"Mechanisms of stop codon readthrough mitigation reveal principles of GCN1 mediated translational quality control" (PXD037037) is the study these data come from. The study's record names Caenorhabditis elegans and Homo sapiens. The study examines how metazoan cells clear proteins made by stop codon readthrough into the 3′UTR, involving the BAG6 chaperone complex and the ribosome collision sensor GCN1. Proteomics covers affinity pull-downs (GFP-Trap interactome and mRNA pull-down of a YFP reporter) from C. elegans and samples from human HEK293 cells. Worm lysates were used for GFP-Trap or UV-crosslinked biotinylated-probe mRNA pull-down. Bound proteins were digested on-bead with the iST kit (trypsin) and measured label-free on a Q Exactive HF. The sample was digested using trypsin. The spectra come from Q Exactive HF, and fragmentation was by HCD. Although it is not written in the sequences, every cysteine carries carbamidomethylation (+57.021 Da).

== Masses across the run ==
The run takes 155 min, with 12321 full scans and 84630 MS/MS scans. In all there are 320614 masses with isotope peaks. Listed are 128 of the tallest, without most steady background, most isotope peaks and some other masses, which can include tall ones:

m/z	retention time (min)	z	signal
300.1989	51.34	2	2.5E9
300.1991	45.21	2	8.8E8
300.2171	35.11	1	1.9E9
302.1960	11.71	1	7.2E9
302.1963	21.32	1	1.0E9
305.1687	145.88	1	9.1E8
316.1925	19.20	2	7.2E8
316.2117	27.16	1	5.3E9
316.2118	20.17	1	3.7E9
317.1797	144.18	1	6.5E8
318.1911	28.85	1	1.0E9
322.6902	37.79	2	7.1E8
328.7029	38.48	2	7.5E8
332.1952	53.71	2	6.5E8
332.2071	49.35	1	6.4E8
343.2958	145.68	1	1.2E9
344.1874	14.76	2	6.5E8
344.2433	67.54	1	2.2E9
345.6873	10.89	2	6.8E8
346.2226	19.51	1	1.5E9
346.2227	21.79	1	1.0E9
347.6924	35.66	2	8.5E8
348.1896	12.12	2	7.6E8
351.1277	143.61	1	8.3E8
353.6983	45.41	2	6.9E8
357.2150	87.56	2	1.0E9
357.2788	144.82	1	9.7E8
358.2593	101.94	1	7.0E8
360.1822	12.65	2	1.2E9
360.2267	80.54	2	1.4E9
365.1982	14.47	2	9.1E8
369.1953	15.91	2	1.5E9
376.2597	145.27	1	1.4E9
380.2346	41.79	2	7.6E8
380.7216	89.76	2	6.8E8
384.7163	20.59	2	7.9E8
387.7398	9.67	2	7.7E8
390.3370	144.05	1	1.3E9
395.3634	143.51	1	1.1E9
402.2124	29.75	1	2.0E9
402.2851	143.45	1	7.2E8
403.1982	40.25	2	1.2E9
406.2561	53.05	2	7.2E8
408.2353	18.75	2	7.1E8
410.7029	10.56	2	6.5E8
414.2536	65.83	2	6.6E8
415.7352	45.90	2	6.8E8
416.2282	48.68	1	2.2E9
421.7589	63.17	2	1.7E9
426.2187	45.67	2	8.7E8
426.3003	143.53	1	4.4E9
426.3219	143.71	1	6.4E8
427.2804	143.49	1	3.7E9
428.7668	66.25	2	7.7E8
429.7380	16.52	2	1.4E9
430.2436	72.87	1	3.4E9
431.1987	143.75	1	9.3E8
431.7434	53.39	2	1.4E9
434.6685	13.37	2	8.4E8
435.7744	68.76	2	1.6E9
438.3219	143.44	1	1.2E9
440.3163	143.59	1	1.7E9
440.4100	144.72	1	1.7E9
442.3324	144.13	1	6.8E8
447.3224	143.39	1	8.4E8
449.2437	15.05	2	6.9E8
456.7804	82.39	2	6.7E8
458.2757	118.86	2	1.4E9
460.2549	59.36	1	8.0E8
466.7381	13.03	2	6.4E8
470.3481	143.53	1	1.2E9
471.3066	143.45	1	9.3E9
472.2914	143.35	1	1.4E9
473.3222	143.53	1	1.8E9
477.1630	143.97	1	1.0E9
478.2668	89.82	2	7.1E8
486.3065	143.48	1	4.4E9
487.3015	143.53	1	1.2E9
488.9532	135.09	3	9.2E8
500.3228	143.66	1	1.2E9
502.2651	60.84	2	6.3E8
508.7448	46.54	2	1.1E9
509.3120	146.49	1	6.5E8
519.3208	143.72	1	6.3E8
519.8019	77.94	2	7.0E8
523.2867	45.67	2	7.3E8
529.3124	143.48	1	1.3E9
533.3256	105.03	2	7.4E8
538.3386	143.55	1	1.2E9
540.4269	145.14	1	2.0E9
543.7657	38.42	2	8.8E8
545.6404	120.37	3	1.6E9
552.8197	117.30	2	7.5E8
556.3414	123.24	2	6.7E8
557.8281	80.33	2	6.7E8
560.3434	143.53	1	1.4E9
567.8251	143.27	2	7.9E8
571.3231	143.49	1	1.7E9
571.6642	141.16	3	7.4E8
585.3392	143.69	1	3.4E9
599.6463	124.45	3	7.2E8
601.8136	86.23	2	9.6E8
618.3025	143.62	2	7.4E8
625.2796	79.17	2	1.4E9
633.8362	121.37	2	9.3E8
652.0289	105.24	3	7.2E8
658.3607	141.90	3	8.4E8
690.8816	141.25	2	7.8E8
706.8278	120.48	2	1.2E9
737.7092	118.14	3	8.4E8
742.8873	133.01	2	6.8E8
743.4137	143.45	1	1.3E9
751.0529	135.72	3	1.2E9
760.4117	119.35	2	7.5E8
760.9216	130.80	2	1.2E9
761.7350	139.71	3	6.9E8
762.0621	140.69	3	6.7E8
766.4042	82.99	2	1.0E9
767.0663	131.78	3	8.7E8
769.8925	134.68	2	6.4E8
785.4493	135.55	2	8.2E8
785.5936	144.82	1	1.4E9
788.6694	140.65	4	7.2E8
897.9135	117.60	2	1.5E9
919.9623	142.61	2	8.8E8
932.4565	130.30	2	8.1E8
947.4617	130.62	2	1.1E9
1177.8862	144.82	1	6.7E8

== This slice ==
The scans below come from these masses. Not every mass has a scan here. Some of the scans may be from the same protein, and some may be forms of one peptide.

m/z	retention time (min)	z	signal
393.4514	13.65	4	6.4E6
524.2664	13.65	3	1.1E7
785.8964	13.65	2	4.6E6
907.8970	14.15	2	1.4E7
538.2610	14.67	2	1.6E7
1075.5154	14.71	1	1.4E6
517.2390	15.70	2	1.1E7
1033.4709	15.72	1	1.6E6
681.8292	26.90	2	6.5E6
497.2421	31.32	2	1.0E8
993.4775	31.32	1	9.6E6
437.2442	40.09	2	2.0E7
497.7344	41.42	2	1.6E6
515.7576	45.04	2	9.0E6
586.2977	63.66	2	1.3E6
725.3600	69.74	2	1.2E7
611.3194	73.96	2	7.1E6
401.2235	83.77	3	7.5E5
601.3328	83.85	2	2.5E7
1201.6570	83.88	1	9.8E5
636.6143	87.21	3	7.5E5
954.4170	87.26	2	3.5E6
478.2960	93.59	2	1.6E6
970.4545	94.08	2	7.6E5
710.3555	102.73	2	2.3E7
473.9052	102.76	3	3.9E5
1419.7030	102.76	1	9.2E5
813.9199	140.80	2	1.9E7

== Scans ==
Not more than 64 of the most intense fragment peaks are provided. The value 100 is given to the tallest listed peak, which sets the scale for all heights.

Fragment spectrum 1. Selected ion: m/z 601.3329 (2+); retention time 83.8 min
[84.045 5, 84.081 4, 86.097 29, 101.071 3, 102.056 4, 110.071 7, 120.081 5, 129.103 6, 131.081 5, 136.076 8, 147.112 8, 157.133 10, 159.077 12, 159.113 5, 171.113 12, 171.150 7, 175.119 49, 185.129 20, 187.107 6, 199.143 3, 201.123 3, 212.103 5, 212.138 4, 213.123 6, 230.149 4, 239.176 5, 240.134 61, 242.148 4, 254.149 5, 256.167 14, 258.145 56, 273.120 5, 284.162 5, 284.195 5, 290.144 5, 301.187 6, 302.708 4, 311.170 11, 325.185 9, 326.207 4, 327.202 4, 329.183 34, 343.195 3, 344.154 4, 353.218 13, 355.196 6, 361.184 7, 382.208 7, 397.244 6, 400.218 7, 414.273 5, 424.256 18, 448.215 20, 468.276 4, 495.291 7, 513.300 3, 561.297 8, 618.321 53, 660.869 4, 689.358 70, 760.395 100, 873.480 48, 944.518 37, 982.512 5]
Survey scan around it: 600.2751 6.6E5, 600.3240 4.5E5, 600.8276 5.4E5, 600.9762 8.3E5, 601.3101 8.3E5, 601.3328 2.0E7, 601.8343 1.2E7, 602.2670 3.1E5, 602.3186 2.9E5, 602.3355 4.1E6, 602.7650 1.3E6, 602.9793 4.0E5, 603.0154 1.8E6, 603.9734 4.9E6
Leading candidate: ASVALAAGLSADR
Confidence in the match: confident
Annotated peaks: 175.119 -> y1, 290.144 -> y2, 361.184 -> y3, 448.215 -> y4, 561.297 -> y5, 618.321 -> y6, 689.358 -> y7, 760.395 -> y8, 873.480 -> y9, 944.518 -> y10, 159.077 -> b2, 258.145 -> b3, 329.183 -> b4, 513.300 -> b6, 273.120 -> y2-NH3, 344.154 -> y3-NH3, 240.134 -> b3-H2O, 311.170 -> b4-H2O, 424.256 -> b5-H2O, 495.291 -> b6-H2O, 131.081 -> a2, 230.149 -> a3, 301.187 -> a4, 157.133 -> int. AL-CO, 159.113 -> int. SV-CO, 171.113 -> int. VA, 185.129 -> int. AL, 187.107 -> int. SV, 201.123 -> int. LS, 242.148 -> int. AGL, 256.167 -> int. ALA, 284.195 -> int. VAL, 327.202 -> int. ALAA, 86.097 -> immonium L/I

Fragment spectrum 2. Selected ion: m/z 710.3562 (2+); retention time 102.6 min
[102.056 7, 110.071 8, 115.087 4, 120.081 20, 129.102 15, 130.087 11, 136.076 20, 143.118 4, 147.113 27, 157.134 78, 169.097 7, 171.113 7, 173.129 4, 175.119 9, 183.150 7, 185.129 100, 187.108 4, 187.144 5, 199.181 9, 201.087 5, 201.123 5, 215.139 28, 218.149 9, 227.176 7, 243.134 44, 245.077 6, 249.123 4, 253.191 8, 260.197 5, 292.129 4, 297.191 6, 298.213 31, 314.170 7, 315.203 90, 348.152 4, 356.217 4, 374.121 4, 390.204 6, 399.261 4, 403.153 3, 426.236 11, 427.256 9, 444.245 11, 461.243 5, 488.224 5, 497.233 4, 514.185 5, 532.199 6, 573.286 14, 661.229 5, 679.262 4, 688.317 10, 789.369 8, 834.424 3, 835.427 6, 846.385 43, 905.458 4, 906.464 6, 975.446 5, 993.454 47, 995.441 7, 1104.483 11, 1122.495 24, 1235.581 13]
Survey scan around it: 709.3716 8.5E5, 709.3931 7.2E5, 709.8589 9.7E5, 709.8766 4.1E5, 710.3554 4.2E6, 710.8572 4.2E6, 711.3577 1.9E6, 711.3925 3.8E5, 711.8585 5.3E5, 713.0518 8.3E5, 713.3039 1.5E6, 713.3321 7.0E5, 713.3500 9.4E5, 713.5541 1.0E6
Leading candidate: ALLEFGTDEEPAK
Confidence in the match: confident
Annotated peaks: 147.113 -> y1, 218.149 -> y2, 315.203 -> y3, 444.245 -> y4, 573.286 -> y5, 688.317 -> y6, 789.369 -> y7, 846.385 -> y8, 993.454 -> y9, 497.233 -> y9²⁺, 1122.495 -> y10, 1235.581 -> y11, 185.129 -> b2, 298.213 -> b3, 427.256 -> b4, 129.102 -> y1-H2O, 130.087 -> y1-NH3, 201.123 -> y2-NH3, 297.191 -> y3-H2O, 426.236 -> y4-H2O, 975.446 -> y9-H2O, 488.224 -> y9-H2O²⁺, 1104.483 -> y10-H2O, 157.134 -> a2, 399.261 -> a4, 169.097 -> int. PA, 199.181 -> int. LL-CO, 215.139 -> int. LE-CO, 227.176 -> int. LL, 243.134 -> int. LE, 245.077 -> int. DE, 356.217 -> int. LLE, 374.121 -> int. DEE, 390.204 -> int. LEF, 102.056 -> immonium E, 120.081 -> immonium F

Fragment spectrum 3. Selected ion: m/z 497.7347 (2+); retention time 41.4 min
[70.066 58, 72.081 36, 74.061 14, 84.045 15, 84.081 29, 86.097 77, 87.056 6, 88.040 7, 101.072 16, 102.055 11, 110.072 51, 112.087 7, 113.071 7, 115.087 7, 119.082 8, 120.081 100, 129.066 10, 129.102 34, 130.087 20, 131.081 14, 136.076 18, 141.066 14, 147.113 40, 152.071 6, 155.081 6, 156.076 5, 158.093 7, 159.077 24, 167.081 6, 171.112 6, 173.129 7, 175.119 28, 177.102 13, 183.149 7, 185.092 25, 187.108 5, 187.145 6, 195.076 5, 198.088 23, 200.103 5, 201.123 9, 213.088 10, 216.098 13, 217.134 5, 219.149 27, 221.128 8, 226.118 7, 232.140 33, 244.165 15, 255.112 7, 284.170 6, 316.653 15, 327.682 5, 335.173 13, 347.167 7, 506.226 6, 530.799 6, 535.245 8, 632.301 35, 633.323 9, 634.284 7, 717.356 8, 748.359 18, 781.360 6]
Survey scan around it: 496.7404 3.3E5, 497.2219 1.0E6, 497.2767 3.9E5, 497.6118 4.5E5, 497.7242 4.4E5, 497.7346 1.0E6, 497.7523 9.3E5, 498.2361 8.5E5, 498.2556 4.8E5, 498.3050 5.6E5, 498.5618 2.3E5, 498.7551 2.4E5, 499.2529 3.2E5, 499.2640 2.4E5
Leading candidate: ASGFPSTN[Deamidated]GR
Confidence in the match: confident
Annotated peaks: 175.119 -> y1, 232.140 -> y2, 347.167 -> y3, 535.245 -> y5, 632.301 -> y6, 316.653 -> y6²⁺, 159.077 -> b2, 216.098 -> b3, 158.093 -> y1-NH3, 141.066 -> b2-H2O, 198.088 -> b3-H2O, 131.081 -> a2, 70.066 -> immonium P, 74.061 -> immonium T, 112.087 -> immonium R-NH3, 120.081 -> immonium F

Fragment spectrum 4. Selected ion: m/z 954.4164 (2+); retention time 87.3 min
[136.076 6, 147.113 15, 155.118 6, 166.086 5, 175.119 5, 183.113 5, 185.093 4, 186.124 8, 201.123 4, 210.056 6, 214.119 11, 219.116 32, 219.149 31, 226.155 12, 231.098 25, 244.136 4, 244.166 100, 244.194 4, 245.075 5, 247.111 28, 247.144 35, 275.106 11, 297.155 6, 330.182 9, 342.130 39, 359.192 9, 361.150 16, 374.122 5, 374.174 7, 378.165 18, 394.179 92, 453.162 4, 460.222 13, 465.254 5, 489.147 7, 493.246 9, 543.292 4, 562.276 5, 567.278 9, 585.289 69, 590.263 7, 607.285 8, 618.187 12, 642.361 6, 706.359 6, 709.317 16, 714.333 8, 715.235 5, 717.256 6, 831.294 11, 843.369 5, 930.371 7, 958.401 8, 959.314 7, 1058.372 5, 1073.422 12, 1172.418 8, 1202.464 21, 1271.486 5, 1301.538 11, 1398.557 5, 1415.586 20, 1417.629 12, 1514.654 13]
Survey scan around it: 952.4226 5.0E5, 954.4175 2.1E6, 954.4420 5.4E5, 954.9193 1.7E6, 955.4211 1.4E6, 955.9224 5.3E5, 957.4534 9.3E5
Leading candidate: FVM[Oxidation]VNVEDDEEPEDPK
Confidence in the match: confident
Annotated peaks: 147.113 -> y1, 244.166 -> y2, 359.192 -> y3, 585.289 -> y5, 714.333 -> y6, 843.369 -> y7, 958.401 -> y8, 1073.422 -> y9, 1202.464 -> y10, 1301.538 -> y11, 1415.586 -> y12, 1514.654 -> y13, 247.144 -> b2, 394.179 -> b3, 493.246 -> b4, 607.285 -> b5, 706.359 -> b6, 226.155 -> y2-H2O, 567.278 -> y5-H2O, 1398.557 -> y12-NH3, 330.182 -> b3-CH4SO, 543.292 -> b5-CH4SO, 590.263 -> b5-NH3, 642.361 -> b6-CH4SO, 219.149 -> a2, 465.254 -> a4, 186.124 -> int. VN-CO, 214.119 -> int. VN, 219.116 -> int. VM[Oxidation]-CO, 245.075 -> int. ED, 247.111 -> int. VM[Oxidation], 342.130 -> int. PED, 374.122 -> int. DEE, 460.222 -> int. VM[Oxidation]VN, 489.147 -> int. EDDE

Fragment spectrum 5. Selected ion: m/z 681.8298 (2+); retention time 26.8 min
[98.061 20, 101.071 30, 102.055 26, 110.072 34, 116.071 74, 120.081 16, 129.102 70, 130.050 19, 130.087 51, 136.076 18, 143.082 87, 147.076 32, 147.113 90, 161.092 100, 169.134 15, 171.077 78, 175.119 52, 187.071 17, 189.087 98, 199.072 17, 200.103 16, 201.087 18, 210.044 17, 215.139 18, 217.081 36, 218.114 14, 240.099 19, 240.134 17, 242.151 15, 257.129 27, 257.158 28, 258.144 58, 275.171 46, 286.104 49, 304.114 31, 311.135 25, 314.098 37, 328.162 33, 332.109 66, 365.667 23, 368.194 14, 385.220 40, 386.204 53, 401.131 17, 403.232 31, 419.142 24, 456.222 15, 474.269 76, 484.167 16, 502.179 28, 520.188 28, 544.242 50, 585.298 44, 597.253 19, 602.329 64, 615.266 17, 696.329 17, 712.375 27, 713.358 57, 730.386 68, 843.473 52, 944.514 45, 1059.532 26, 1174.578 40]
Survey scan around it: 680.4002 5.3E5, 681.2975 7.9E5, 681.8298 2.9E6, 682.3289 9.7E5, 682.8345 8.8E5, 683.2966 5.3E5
Leading candidate: STDDTLQQAQQK
Confidence in the match: confident
Annotated peaks: 147.113 -> y1, 275.171 -> y2, 403.232 -> y3, 474.269 -> y4, 602.329 -> y5, 730.386 -> y6, 843.473 -> y7, 944.514 -> y8, 1059.532 -> y9, 1174.578 -> y10, 189.087 -> b2, 304.114 -> b3, 419.142 -> b4, 520.188 -> b5, 129.102 -> y1-H2O, 130.087 -> y1-NH3, 258.144 -> y2-NH3, 385.220 -> y3-H2O, 386.204 -> y3-NH3, 585.298 -> y5-NH3, 713.358 -> y6-NH3, 171.077 -> b2-H2O, 286.104 -> b3-H2O, 401.131 -> b4-H2O, 502.179 -> b5-H2O, 615.266 -> b6-H2O, 161.092 -> a2, 199.072 -> int. TD-H2O, 200.103 -> int. QA, 215.139 -> int. TL, 217.081 -> int. TD, 242.151 -> int. LQ, 314.098 -> int. TDD-H2O, 328.162 -> int. QQA, 332.109 -> int. TDD, 456.222 -> int. QQAQ, 101.071 -> immonium Q

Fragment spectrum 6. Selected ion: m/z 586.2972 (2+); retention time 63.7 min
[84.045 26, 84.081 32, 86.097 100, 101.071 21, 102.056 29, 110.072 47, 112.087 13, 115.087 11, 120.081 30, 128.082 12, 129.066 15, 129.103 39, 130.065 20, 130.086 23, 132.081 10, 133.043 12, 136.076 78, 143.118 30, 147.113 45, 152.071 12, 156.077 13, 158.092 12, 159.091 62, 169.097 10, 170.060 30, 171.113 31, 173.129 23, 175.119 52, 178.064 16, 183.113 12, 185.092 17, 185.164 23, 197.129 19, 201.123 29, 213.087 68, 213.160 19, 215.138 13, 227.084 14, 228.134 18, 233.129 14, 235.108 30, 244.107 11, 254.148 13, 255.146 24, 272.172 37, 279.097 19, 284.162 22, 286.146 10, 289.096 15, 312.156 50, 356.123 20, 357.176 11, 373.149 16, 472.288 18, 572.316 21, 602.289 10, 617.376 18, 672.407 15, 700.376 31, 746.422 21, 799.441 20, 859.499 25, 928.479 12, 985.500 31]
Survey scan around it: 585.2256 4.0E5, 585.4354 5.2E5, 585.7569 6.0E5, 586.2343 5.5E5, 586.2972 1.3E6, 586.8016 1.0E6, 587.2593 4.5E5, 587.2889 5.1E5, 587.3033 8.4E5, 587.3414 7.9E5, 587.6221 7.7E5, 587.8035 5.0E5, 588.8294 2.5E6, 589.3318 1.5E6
Leading candidate: WGEVQNSVPR
Confidence in the match: confident
Annotated peaks: 175.119 -> y1, 272.172 -> y2, 572.316 -> y5, 700.376 -> y6, 799.441 -> y7, 928.479 -> y8, 985.500 -> y9, 244.107 -> b2, 373.149 -> b3, 158.092 -> y1-NH3, 255.146 -> y2-NH3, 284.162 -> int. SVP, 357.176 -> int. EVQ, 84.045 -> immonium E-H2O, 101.071 -> immonium Q, 102.056 -> immonium E, 112.087 -> immonium R-NH3, 159.091 -> immonium W

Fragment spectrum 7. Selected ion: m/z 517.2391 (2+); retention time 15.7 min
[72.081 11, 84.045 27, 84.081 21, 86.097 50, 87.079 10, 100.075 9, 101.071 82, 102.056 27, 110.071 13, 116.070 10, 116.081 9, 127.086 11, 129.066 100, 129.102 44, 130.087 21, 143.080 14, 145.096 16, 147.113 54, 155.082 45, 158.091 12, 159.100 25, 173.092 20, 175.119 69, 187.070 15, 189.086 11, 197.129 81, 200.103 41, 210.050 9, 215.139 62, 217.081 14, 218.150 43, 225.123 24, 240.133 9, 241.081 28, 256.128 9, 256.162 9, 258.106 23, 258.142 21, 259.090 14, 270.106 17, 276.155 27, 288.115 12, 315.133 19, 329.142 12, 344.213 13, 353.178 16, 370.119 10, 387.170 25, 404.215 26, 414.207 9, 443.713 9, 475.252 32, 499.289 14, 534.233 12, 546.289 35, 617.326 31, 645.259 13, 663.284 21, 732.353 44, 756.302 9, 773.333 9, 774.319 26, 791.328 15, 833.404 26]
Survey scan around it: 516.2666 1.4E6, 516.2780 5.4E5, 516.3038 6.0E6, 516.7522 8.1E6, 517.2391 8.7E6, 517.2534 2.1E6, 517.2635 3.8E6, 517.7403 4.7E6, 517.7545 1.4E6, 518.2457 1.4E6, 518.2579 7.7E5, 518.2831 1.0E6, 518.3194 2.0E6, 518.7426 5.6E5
Leading candidate: ELQEEEEK
Confidence in the match: confident
Annotated peaks: 147.113 -> y1, 276.155 -> y2, 534.233 -> y4, 663.284 -> y5, 791.328 -> y6, 129.102 -> y1-H2O, 130.087 -> y1-NH3, 258.142 -> y2-H2O, 773.333 -> y6-H2O, 774.319 -> y6-NH3, 387.170 -> y6-H2O²⁺, 443.713 -> y7-H2O²⁺, 225.123 -> b2-H2O, 353.178 -> b3-H2O, 102.056 -> a1, 215.139 -> a2, 84.045 -> immonium E-H2O, 84.081 -> immonium K-NH3, 86.097 -> immonium L/I, 101.071 -> immonium Q

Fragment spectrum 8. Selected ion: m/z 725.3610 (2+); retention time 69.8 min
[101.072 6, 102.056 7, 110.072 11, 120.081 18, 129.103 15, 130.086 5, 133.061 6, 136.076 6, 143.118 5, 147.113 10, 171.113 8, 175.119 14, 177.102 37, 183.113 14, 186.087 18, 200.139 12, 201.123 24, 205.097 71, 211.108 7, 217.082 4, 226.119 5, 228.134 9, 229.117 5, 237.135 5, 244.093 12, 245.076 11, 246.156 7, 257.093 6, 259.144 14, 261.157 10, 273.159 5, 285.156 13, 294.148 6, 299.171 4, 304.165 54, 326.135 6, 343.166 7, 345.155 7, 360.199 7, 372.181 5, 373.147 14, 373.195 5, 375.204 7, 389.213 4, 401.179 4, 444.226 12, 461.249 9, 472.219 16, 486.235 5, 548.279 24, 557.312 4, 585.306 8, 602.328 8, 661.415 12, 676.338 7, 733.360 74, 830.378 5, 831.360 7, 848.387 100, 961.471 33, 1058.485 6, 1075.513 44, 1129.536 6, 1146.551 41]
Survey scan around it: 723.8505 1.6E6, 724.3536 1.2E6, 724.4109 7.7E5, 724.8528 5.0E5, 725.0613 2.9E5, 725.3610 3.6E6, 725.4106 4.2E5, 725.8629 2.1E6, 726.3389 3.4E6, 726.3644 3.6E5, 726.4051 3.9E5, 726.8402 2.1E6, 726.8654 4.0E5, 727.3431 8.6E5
Leading candidate: GFVANIDGQSTNAR
Confidence in the match: confident
Annotated peaks: 175.119 -> y1, 246.156 -> y2, 360.199 -> y3, 461.249 -> y4, 548.279 -> y5, 676.338 -> y6, 733.360 -> y7, 848.387 -> y8, 961.471 -> y9, 1075.513 -> y10, 1146.551 -> y11, 205.097 -> b2, 304.165 -> b3, 375.204 -> b4, 602.328 -> b6, 444.226 -> y4-NH3, 830.378 -> y8-H2O, 831.360 -> y8-NH3, 1058.485 -> y10-NH3, 472.219 -> b5-NH3, 585.306 -> b6-NH3, 177.102 -> a2, 143.118 -> int. VA-CO, 171.113 -> int. VA, 186.087 -> int. AN, 200.139 -> int. NI-CO, 201.123 -> int. ID-CO, 228.134 -> int. NI, 229.117 -> int. ID, 285.156 -> int. VAN, 299.171 -> int. ANI, 101.072 -> immonium Q, 120.081 -> immonium F

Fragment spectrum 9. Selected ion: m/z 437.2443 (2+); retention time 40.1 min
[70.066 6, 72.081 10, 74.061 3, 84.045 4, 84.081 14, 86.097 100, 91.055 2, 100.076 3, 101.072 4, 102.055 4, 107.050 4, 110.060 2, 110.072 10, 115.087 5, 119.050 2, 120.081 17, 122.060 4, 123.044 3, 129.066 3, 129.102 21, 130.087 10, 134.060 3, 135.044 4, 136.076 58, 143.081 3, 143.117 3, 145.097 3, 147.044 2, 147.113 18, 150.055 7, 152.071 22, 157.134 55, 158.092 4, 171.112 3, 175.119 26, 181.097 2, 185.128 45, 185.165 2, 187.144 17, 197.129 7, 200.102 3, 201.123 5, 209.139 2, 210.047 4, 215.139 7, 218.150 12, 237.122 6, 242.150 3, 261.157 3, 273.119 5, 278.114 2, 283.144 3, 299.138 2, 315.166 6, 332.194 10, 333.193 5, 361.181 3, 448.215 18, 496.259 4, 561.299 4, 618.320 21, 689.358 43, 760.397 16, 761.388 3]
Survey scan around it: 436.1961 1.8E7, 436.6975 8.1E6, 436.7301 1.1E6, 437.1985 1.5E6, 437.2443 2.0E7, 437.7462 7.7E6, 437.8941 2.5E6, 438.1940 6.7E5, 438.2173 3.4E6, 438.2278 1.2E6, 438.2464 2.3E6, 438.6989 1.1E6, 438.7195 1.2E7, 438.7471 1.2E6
Relative to scan 1, the neutral mass is about 328.18 Da lighter. Recurring here: that scan's y1, y3, y4, y5, y6, y7 and y8. Shifted by that mass: scan 1's b6 to 185.128 (b2 here).
Leading candidate: LAAGLSADR
Confidence in the match: confident
Annotated peaks: 175.119 -> y1, 361.181 -> y3, 448.215 -> y4, 561.299 -> y5, 618.320 -> y6, 689.358 -> y7, 760.397 -> y8, 185.128 -> b2, 158.092 -> y1-NH3, 273.119 -> y2-NH3, 157.134 -> a2, 101.072 -> int. AG-CO, 115.087 -> int. AA-CO, 129.066 -> int. AG, 143.081 -> int. AA, 143.117 -> int. GL-CO, 171.112 -> int. GL, 200.102 -> int. AAG, 201.123 -> int. LS, 242.150 -> int. AGL, 86.097 -> immonium L/I

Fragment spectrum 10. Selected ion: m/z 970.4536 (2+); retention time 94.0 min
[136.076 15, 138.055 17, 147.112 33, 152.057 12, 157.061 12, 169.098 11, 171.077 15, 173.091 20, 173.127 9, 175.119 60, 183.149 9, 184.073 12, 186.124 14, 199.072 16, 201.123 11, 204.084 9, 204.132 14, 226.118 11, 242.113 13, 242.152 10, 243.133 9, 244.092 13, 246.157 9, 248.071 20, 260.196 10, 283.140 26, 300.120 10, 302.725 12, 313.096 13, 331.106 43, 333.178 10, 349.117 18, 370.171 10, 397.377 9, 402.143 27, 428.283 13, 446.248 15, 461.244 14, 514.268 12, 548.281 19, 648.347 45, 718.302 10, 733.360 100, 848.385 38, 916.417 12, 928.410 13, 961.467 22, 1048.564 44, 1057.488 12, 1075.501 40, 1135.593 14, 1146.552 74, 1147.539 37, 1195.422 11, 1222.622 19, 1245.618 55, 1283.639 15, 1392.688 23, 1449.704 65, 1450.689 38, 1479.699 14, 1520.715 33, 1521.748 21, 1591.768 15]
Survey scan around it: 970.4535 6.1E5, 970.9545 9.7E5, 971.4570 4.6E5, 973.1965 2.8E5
Relative to scan 8, this peptide measures about 490.19 Da heavier. Shared peaks include that scan's y2, y4, y5, y7, y8, y9, y10 and y11.
Leading candidate: CSTAAGFVANIDGQSTNAR
Confidence in the match: confident
Annotated peaks: 175.119 -> y1, 246.157 -> y2, 461.244 -> y4, 548.281 -> y5, 733.360 -> y7, 848.385 -> y8, 961.467 -> y9, 1075.501 -> y10, 1146.552 -> y11, 1245.618 -> y12, 1392.688 -> y13, 1449.704 -> y14, 1591.768 -> y16, 248.071 -> b2, 349.117 -> b3, 1057.488 -> y10-H2O, 331.106 -> b3-H2O, 402.143 -> b4-H2O, 173.091 -> int. TA

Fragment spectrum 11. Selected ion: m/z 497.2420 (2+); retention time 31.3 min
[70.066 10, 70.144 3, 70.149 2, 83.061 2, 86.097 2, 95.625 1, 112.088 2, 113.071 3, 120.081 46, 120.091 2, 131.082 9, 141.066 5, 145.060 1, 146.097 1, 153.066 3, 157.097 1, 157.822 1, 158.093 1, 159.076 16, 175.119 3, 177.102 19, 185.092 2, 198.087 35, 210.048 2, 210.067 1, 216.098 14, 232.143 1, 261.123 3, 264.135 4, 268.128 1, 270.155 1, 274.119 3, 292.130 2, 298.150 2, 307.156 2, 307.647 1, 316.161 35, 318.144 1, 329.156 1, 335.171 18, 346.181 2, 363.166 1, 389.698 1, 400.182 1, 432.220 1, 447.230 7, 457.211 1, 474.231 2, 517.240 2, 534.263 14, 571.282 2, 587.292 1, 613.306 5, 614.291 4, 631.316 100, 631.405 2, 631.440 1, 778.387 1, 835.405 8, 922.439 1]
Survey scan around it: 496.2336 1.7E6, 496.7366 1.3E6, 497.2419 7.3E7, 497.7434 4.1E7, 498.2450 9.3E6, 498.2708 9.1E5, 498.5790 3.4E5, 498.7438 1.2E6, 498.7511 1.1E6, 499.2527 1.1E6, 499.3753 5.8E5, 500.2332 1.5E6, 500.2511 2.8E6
Against scan 3, the neutral mass is about 0.99 Da lighter. Shared peaks include that scan's b2, b3, y1 and y2. Shifted by that mass, divided by the ion's charge: scan 3's y3 to 346.181, y5 to 534.263, y6 to 631.316, y6²⁺ to 316.161.
Leading candidate: ASGFPSTNGR
Confidence in the match: confident
Annotated peaks: 175.119 -> y1, 232.143 -> y2, 346.181 -> y3, 447.230 -> y4, 534.263 -> y5, 631.316 -> y6, 316.161 -> y6²⁺, 778.387 -> y7, 389.698 -> y7²⁺, 835.405 -> y8, 922.439 -> y9, 159.076 -> b2, 216.098 -> b3, 363.166 -> b4, 158.093 -> y1-NH3, 329.156 -> y3-NH3, 517.240 -> y5-NH3, 613.306 -> y6-H2O, 614.291 -> y6-NH3, 307.156 -> y6-H2O²⁺, 307.647 -> y6-NH3²⁺, 141.066 -> b2-H2O, 198.087 -> b3-H2O, 131.082 -> a2, 335.171 -> a4, 145.060 -> int. SG, 157.097 -> int. PS-CO, 185.092 -> int. PS, 274.119 -> int. SGF-H2O, 292.130 -> int. SGF, 400.182 -> int. PSTN, 70.066 -> immonium P, 112.088 -> immonium R-NH3, 120.081 -> immonium F

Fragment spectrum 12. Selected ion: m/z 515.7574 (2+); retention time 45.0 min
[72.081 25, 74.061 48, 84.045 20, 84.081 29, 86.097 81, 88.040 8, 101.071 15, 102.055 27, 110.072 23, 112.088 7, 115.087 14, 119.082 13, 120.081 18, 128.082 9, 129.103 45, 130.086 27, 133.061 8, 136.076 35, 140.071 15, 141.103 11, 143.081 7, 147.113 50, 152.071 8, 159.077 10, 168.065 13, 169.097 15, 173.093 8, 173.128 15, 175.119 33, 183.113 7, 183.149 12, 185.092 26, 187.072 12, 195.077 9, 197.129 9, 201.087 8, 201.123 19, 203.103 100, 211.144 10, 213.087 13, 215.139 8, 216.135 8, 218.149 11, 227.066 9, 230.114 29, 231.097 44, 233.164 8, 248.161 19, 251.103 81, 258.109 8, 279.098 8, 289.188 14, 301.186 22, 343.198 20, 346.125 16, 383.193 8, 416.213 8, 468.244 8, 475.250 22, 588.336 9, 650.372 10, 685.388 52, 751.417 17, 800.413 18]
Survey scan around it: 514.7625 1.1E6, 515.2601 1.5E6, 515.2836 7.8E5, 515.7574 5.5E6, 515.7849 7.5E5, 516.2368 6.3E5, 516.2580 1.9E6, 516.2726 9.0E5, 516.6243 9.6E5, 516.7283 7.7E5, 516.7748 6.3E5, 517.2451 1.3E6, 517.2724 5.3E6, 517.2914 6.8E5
Leading candidate: TEDPLGEAAK
Confidence in the match: confident
Annotated peaks: 147.113 -> y1, 218.149 -> y2, 289.188 -> y3, 475.250 -> y5, 588.336 -> y6, 685.388 -> y7, 343.198 -> y7²⁺, 800.413 -> y8, 231.097 -> b2, 346.125 -> b3, 129.103 -> y1-H2O, 130.086 -> y1-NH3, 201.123 -> y2-NH3, 213.087 -> b2-H2O, 74.061 -> a1, 203.103 -> a2, 115.087 -> int. AA-CO, 143.081 -> int. AA, 159.077 -> int. GE-CO, 173.093 -> int. EA-CO, 183.149 -> int. PL-CO, 187.072 -> int. GE, 201.087 -> int. EA, 211.144 -> int. PL, 258.109 -> int. GEA, 383.193 -> int. DPLG, 468.244 -> int. PLGEA, 84.045 -> immonium E-H2O, 84.081 -> immonium K-NH3, 86.097 -> immonium L/I, 88.040 -> immonium D, 102.055 -> immonium E

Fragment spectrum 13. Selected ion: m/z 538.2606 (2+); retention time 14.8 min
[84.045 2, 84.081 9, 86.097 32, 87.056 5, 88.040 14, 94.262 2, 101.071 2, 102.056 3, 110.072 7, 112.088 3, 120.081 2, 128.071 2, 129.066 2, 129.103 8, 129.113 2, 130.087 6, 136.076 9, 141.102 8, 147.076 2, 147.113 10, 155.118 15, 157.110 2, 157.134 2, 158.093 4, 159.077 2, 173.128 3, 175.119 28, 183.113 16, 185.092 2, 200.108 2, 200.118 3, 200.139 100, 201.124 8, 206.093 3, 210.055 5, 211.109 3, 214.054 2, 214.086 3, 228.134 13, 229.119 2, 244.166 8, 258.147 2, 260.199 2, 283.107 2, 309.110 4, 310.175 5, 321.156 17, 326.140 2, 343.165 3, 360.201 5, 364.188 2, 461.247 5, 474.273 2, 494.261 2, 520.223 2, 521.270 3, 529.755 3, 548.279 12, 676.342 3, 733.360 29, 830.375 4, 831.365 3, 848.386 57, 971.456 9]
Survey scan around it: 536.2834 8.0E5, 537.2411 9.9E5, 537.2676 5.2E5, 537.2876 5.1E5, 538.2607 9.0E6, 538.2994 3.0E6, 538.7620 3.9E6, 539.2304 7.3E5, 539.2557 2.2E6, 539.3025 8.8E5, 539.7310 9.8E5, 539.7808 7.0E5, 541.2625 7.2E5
Relative to scan 8, the neutral mass is about 374.20 Da lighter. The peaks in common include scan 8's y1, y3, y4, y5, y6, y7 and y8. Shifted by that mass: scan 8's b6 to 228.134 (b2 here).
Leading candidate: NIDGQSTNAR
Confidence in the match: confident
Annotated peaks: 175.119 -> y1, 360.201 -> y3, 461.247 -> y4, 548.279 -> y5, 676.342 -> y6, 733.360 -> y7, 848.386 -> y8, 228.134 -> b2, 343.165 -> b3, 830.375 -> b8, 157.110 -> y1-H2O, 158.093 -> y1-NH3, 831.365 -> y8-NH3, 211.109 -> b2-NH3, 326.140 -> b3-NH3, 87.056 -> a1, 200.139 -> a2, 201.124 -> int. ID-CO, 229.119 -> int. ID, 84.045 -> immonium Q-NH3, 86.097 -> immonium L/I, 88.040 -> immonium D, 101.071 -> immonium Q, 112.088 -> immonium R-NH3, 129.113 -> immonium R

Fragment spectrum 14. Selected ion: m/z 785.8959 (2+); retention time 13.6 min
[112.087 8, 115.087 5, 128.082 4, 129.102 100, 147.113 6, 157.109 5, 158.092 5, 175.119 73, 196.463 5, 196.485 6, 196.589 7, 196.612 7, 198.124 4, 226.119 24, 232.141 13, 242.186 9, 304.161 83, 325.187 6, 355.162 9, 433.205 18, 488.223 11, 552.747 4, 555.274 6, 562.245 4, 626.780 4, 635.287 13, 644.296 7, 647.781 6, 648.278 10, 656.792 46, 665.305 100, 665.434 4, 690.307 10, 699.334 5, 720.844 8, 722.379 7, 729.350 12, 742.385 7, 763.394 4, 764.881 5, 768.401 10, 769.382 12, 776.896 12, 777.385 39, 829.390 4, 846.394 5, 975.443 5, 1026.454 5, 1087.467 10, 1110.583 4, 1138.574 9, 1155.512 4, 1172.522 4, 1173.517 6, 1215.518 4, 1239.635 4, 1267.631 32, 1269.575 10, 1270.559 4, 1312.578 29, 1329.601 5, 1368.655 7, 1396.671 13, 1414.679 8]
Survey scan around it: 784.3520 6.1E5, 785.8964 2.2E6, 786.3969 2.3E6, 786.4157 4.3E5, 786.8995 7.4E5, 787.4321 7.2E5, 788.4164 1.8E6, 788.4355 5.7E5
Leading candidate: LKPQEERQEEER
Confidence in the match: confident
Annotated peaks: 175.119 -> y1, 304.161 -> y2, 433.205 -> y3, 562.245 -> y4, 690.307 -> y5, 846.394 -> y6, 975.443 -> y7, 488.223 -> y7²⁺, 552.747 -> y8²⁺, 1329.601 -> y10, 665.305 -> y10²⁺, 729.350 -> y11²⁺, 242.186 -> b2, 1138.574 -> b9, 1267.631 -> b10, 1396.671 -> b11, 157.109 -> y1-H2O, 158.092 -> y1-NH3, 829.390 -> y6-NH3, 1087.467 -> y8-NH3, 1215.518 -> y9-NH3, 1312.578 -> y10-NH3, 656.792 -> y10-NH3²⁺, 720.844 -> y11-NH3²⁺, 1110.583 -> a9, 1239.635 -> a10, 776.896 -> p-H2O²⁺, 777.385 -> p-NH3²⁺, 198.124 -> int. PQ-CO, 226.119 -> int. PQ, 355.162 -> int. PQE, 112.087 -> immonium R-NH3

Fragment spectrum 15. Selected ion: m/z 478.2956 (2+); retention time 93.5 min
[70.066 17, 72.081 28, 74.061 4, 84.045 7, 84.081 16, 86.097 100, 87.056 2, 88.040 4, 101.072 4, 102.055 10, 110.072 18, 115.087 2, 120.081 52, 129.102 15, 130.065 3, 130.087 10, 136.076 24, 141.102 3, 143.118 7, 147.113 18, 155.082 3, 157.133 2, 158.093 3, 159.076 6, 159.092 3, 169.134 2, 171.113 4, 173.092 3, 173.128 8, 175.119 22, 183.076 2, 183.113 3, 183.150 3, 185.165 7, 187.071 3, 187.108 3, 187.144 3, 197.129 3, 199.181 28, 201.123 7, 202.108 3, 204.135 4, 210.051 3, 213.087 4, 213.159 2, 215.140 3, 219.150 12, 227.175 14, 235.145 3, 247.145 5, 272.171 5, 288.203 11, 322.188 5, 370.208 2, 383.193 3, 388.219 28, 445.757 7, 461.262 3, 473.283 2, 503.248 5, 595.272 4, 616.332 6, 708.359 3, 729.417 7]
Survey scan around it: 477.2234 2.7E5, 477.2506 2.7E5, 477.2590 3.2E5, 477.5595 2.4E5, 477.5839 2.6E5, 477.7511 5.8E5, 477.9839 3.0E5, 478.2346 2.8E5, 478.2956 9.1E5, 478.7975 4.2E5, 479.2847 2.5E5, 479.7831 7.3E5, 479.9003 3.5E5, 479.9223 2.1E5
Leading candidate: ILIIDPSGK
Confidence in the match: confident
Annotated peaks: 147.113 -> y1, 204.135 -> y2, 388.219 -> y4, 503.248 -> y5, 616.332 -> y6, 729.417 -> y7, 227.175 -> b2, 129.102 -> y1-H2O, 130.087 -> y1-NH3, 187.108 -> y2-NH3, 370.208 -> y4-H2O, 199.181 -> a2, 213.087 -> int. DP, 70.066 -> immonium P, 84.081 -> immonium K-NH3, 86.097 -> immonium L/I, 88.040 -> immonium D

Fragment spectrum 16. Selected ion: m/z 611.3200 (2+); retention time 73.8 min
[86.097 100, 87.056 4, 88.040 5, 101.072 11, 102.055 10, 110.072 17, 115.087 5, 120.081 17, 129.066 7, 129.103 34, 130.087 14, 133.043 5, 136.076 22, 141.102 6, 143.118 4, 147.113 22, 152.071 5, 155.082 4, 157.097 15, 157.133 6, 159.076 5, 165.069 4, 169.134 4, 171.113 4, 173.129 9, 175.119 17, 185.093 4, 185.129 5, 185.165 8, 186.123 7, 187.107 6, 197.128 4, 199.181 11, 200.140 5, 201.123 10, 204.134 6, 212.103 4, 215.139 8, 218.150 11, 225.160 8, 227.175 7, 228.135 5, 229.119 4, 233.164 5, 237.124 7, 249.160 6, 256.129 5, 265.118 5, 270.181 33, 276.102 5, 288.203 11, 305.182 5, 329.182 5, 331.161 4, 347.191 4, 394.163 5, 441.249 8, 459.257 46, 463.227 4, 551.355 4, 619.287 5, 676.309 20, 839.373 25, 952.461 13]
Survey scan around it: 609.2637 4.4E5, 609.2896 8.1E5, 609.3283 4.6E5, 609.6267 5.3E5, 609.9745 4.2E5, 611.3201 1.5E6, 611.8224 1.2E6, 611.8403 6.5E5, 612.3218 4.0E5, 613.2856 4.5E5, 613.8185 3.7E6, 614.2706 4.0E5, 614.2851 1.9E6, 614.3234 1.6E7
Leading candidate: GVILYGCPGTGK
Confidence in the match: confident
Annotated peaks: 147.113 -> y1, 204.134 -> y2, 305.182 -> y3, 459.257 -> y5, 619.287 -> y6, 676.309 -> y7, 839.373 -> y8, 952.461 -> y9, 157.097 -> b2, 270.181 -> b3, 130.087 -> y1-NH3, 186.123 -> y2-H2O, 187.107 -> y2-NH3, 441.249 -> y5-H2O, 129.103 -> a2, 155.082 -> int. PG, 159.076 -> int. GT, 199.181 -> int. IL-CO, 227.175 -> int. IL, 256.129 -> int. PGT, 86.097 -> immonium L/I, 133.043 -> immonium C(cam), 136.076 -> immonium Y

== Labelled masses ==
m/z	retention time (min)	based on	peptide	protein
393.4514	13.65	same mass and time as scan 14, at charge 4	LKPQEERQEEER	rpt-2
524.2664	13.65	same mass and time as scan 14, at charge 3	LKPQEERQEEER	rpt-2
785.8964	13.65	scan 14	LKPQEERQEEER	rpt-2
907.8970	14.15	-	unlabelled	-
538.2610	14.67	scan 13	NIDGQSTNAR	Secreted protein (Q9XWU9)
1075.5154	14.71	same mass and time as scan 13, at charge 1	NIDGQSTNAR	Secreted protein (Q9XWU9)
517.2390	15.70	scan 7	ELQEEEEK	hpo-29
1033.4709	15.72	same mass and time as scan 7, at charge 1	ELQEEEEK	hpo-29
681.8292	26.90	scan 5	STDDTLQQAQQK	atn-1
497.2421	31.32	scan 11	ASGFPSTNGR	Secreted protein (Q9XWU9)
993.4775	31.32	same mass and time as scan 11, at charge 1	ASGFPSTNGR	Secreted protein (Q9XWU9)
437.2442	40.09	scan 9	LAAGLSADR	Secreted protein (Q9XWU9)
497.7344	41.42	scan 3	ASGFPSTN[Deamidated]GR	Secreted protein (Q9XWU9)
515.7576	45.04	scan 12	TEDPLGEAAK	hpo-29
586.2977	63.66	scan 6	WGEVQNSVPR	atn-1
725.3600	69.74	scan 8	GFVANIDGQSTNAR	Secreted protein (Q9XWU9)
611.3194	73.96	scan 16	GVILYGCPGTGK	rpt-2
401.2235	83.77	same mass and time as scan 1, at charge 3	ASVALAAGLSADR	Secreted protein (Q9XWU9)
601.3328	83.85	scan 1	ASVALAAGLSADR	Secreted protein (Q9XWU9)
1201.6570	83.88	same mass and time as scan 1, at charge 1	ASVALAAGLSADR	Secreted protein (Q9XWU9)
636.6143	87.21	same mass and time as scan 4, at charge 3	FVM[Oxidation]VNVEDDEEPEDPK	txdc-12.2
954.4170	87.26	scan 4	FVM[Oxidation]VNVEDDEEPEDPK	txdc-12.2
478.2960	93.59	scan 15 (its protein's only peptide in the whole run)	ILIIDPSGK	lpin-1 (rests on one peptide)
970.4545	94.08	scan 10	CSTAAGFVANIDGQSTNAR	Secreted protein (Q9XWU9)
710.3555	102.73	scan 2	ALLEFGTDEEPAK	txdc-12.2
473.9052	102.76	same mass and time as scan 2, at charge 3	ALLEFGTDEEPAK	txdc-12.2
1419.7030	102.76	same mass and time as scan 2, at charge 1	ALLEFGTDEEPAK	txdc-12.2
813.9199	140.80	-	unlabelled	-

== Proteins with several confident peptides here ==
- Scans 1, 3, 8, 9, 10, 11 and 13: 6 peptides of Secreted protein (CELE_Y37D8A.19, Q9XWU9). These scans cover residues 35-53 and 70-92 of its 101 residues.
- Scans 2 and 4: 2 peptides of Thioredoxin domain-containing protein (txdc-12.2, Q9N5S7). These scans cover residues 88-103 and 152-164 of its 257 residues.
- Scans 5 and 6: 2 peptides of Alpha-actinin, sarcomeric (atn-1, Q23158). These scans cover residues 332-343 and 636-645 of its 920 residues.
- Scans 7 and 12: 2 peptides of N-alpha-acetyltransferase 16, NatA auxiliary subunit (hpo-29, Q8WTL6). These scans cover residues 612-619 and 645-654 of its 852 residues.
- Scans 14 and 16: 2 peptides of Probable 26S proteasome regulatory subunit 4 (rpt-2, O16368). These scans cover residues 88-99 and 224-235 of its 443 residues.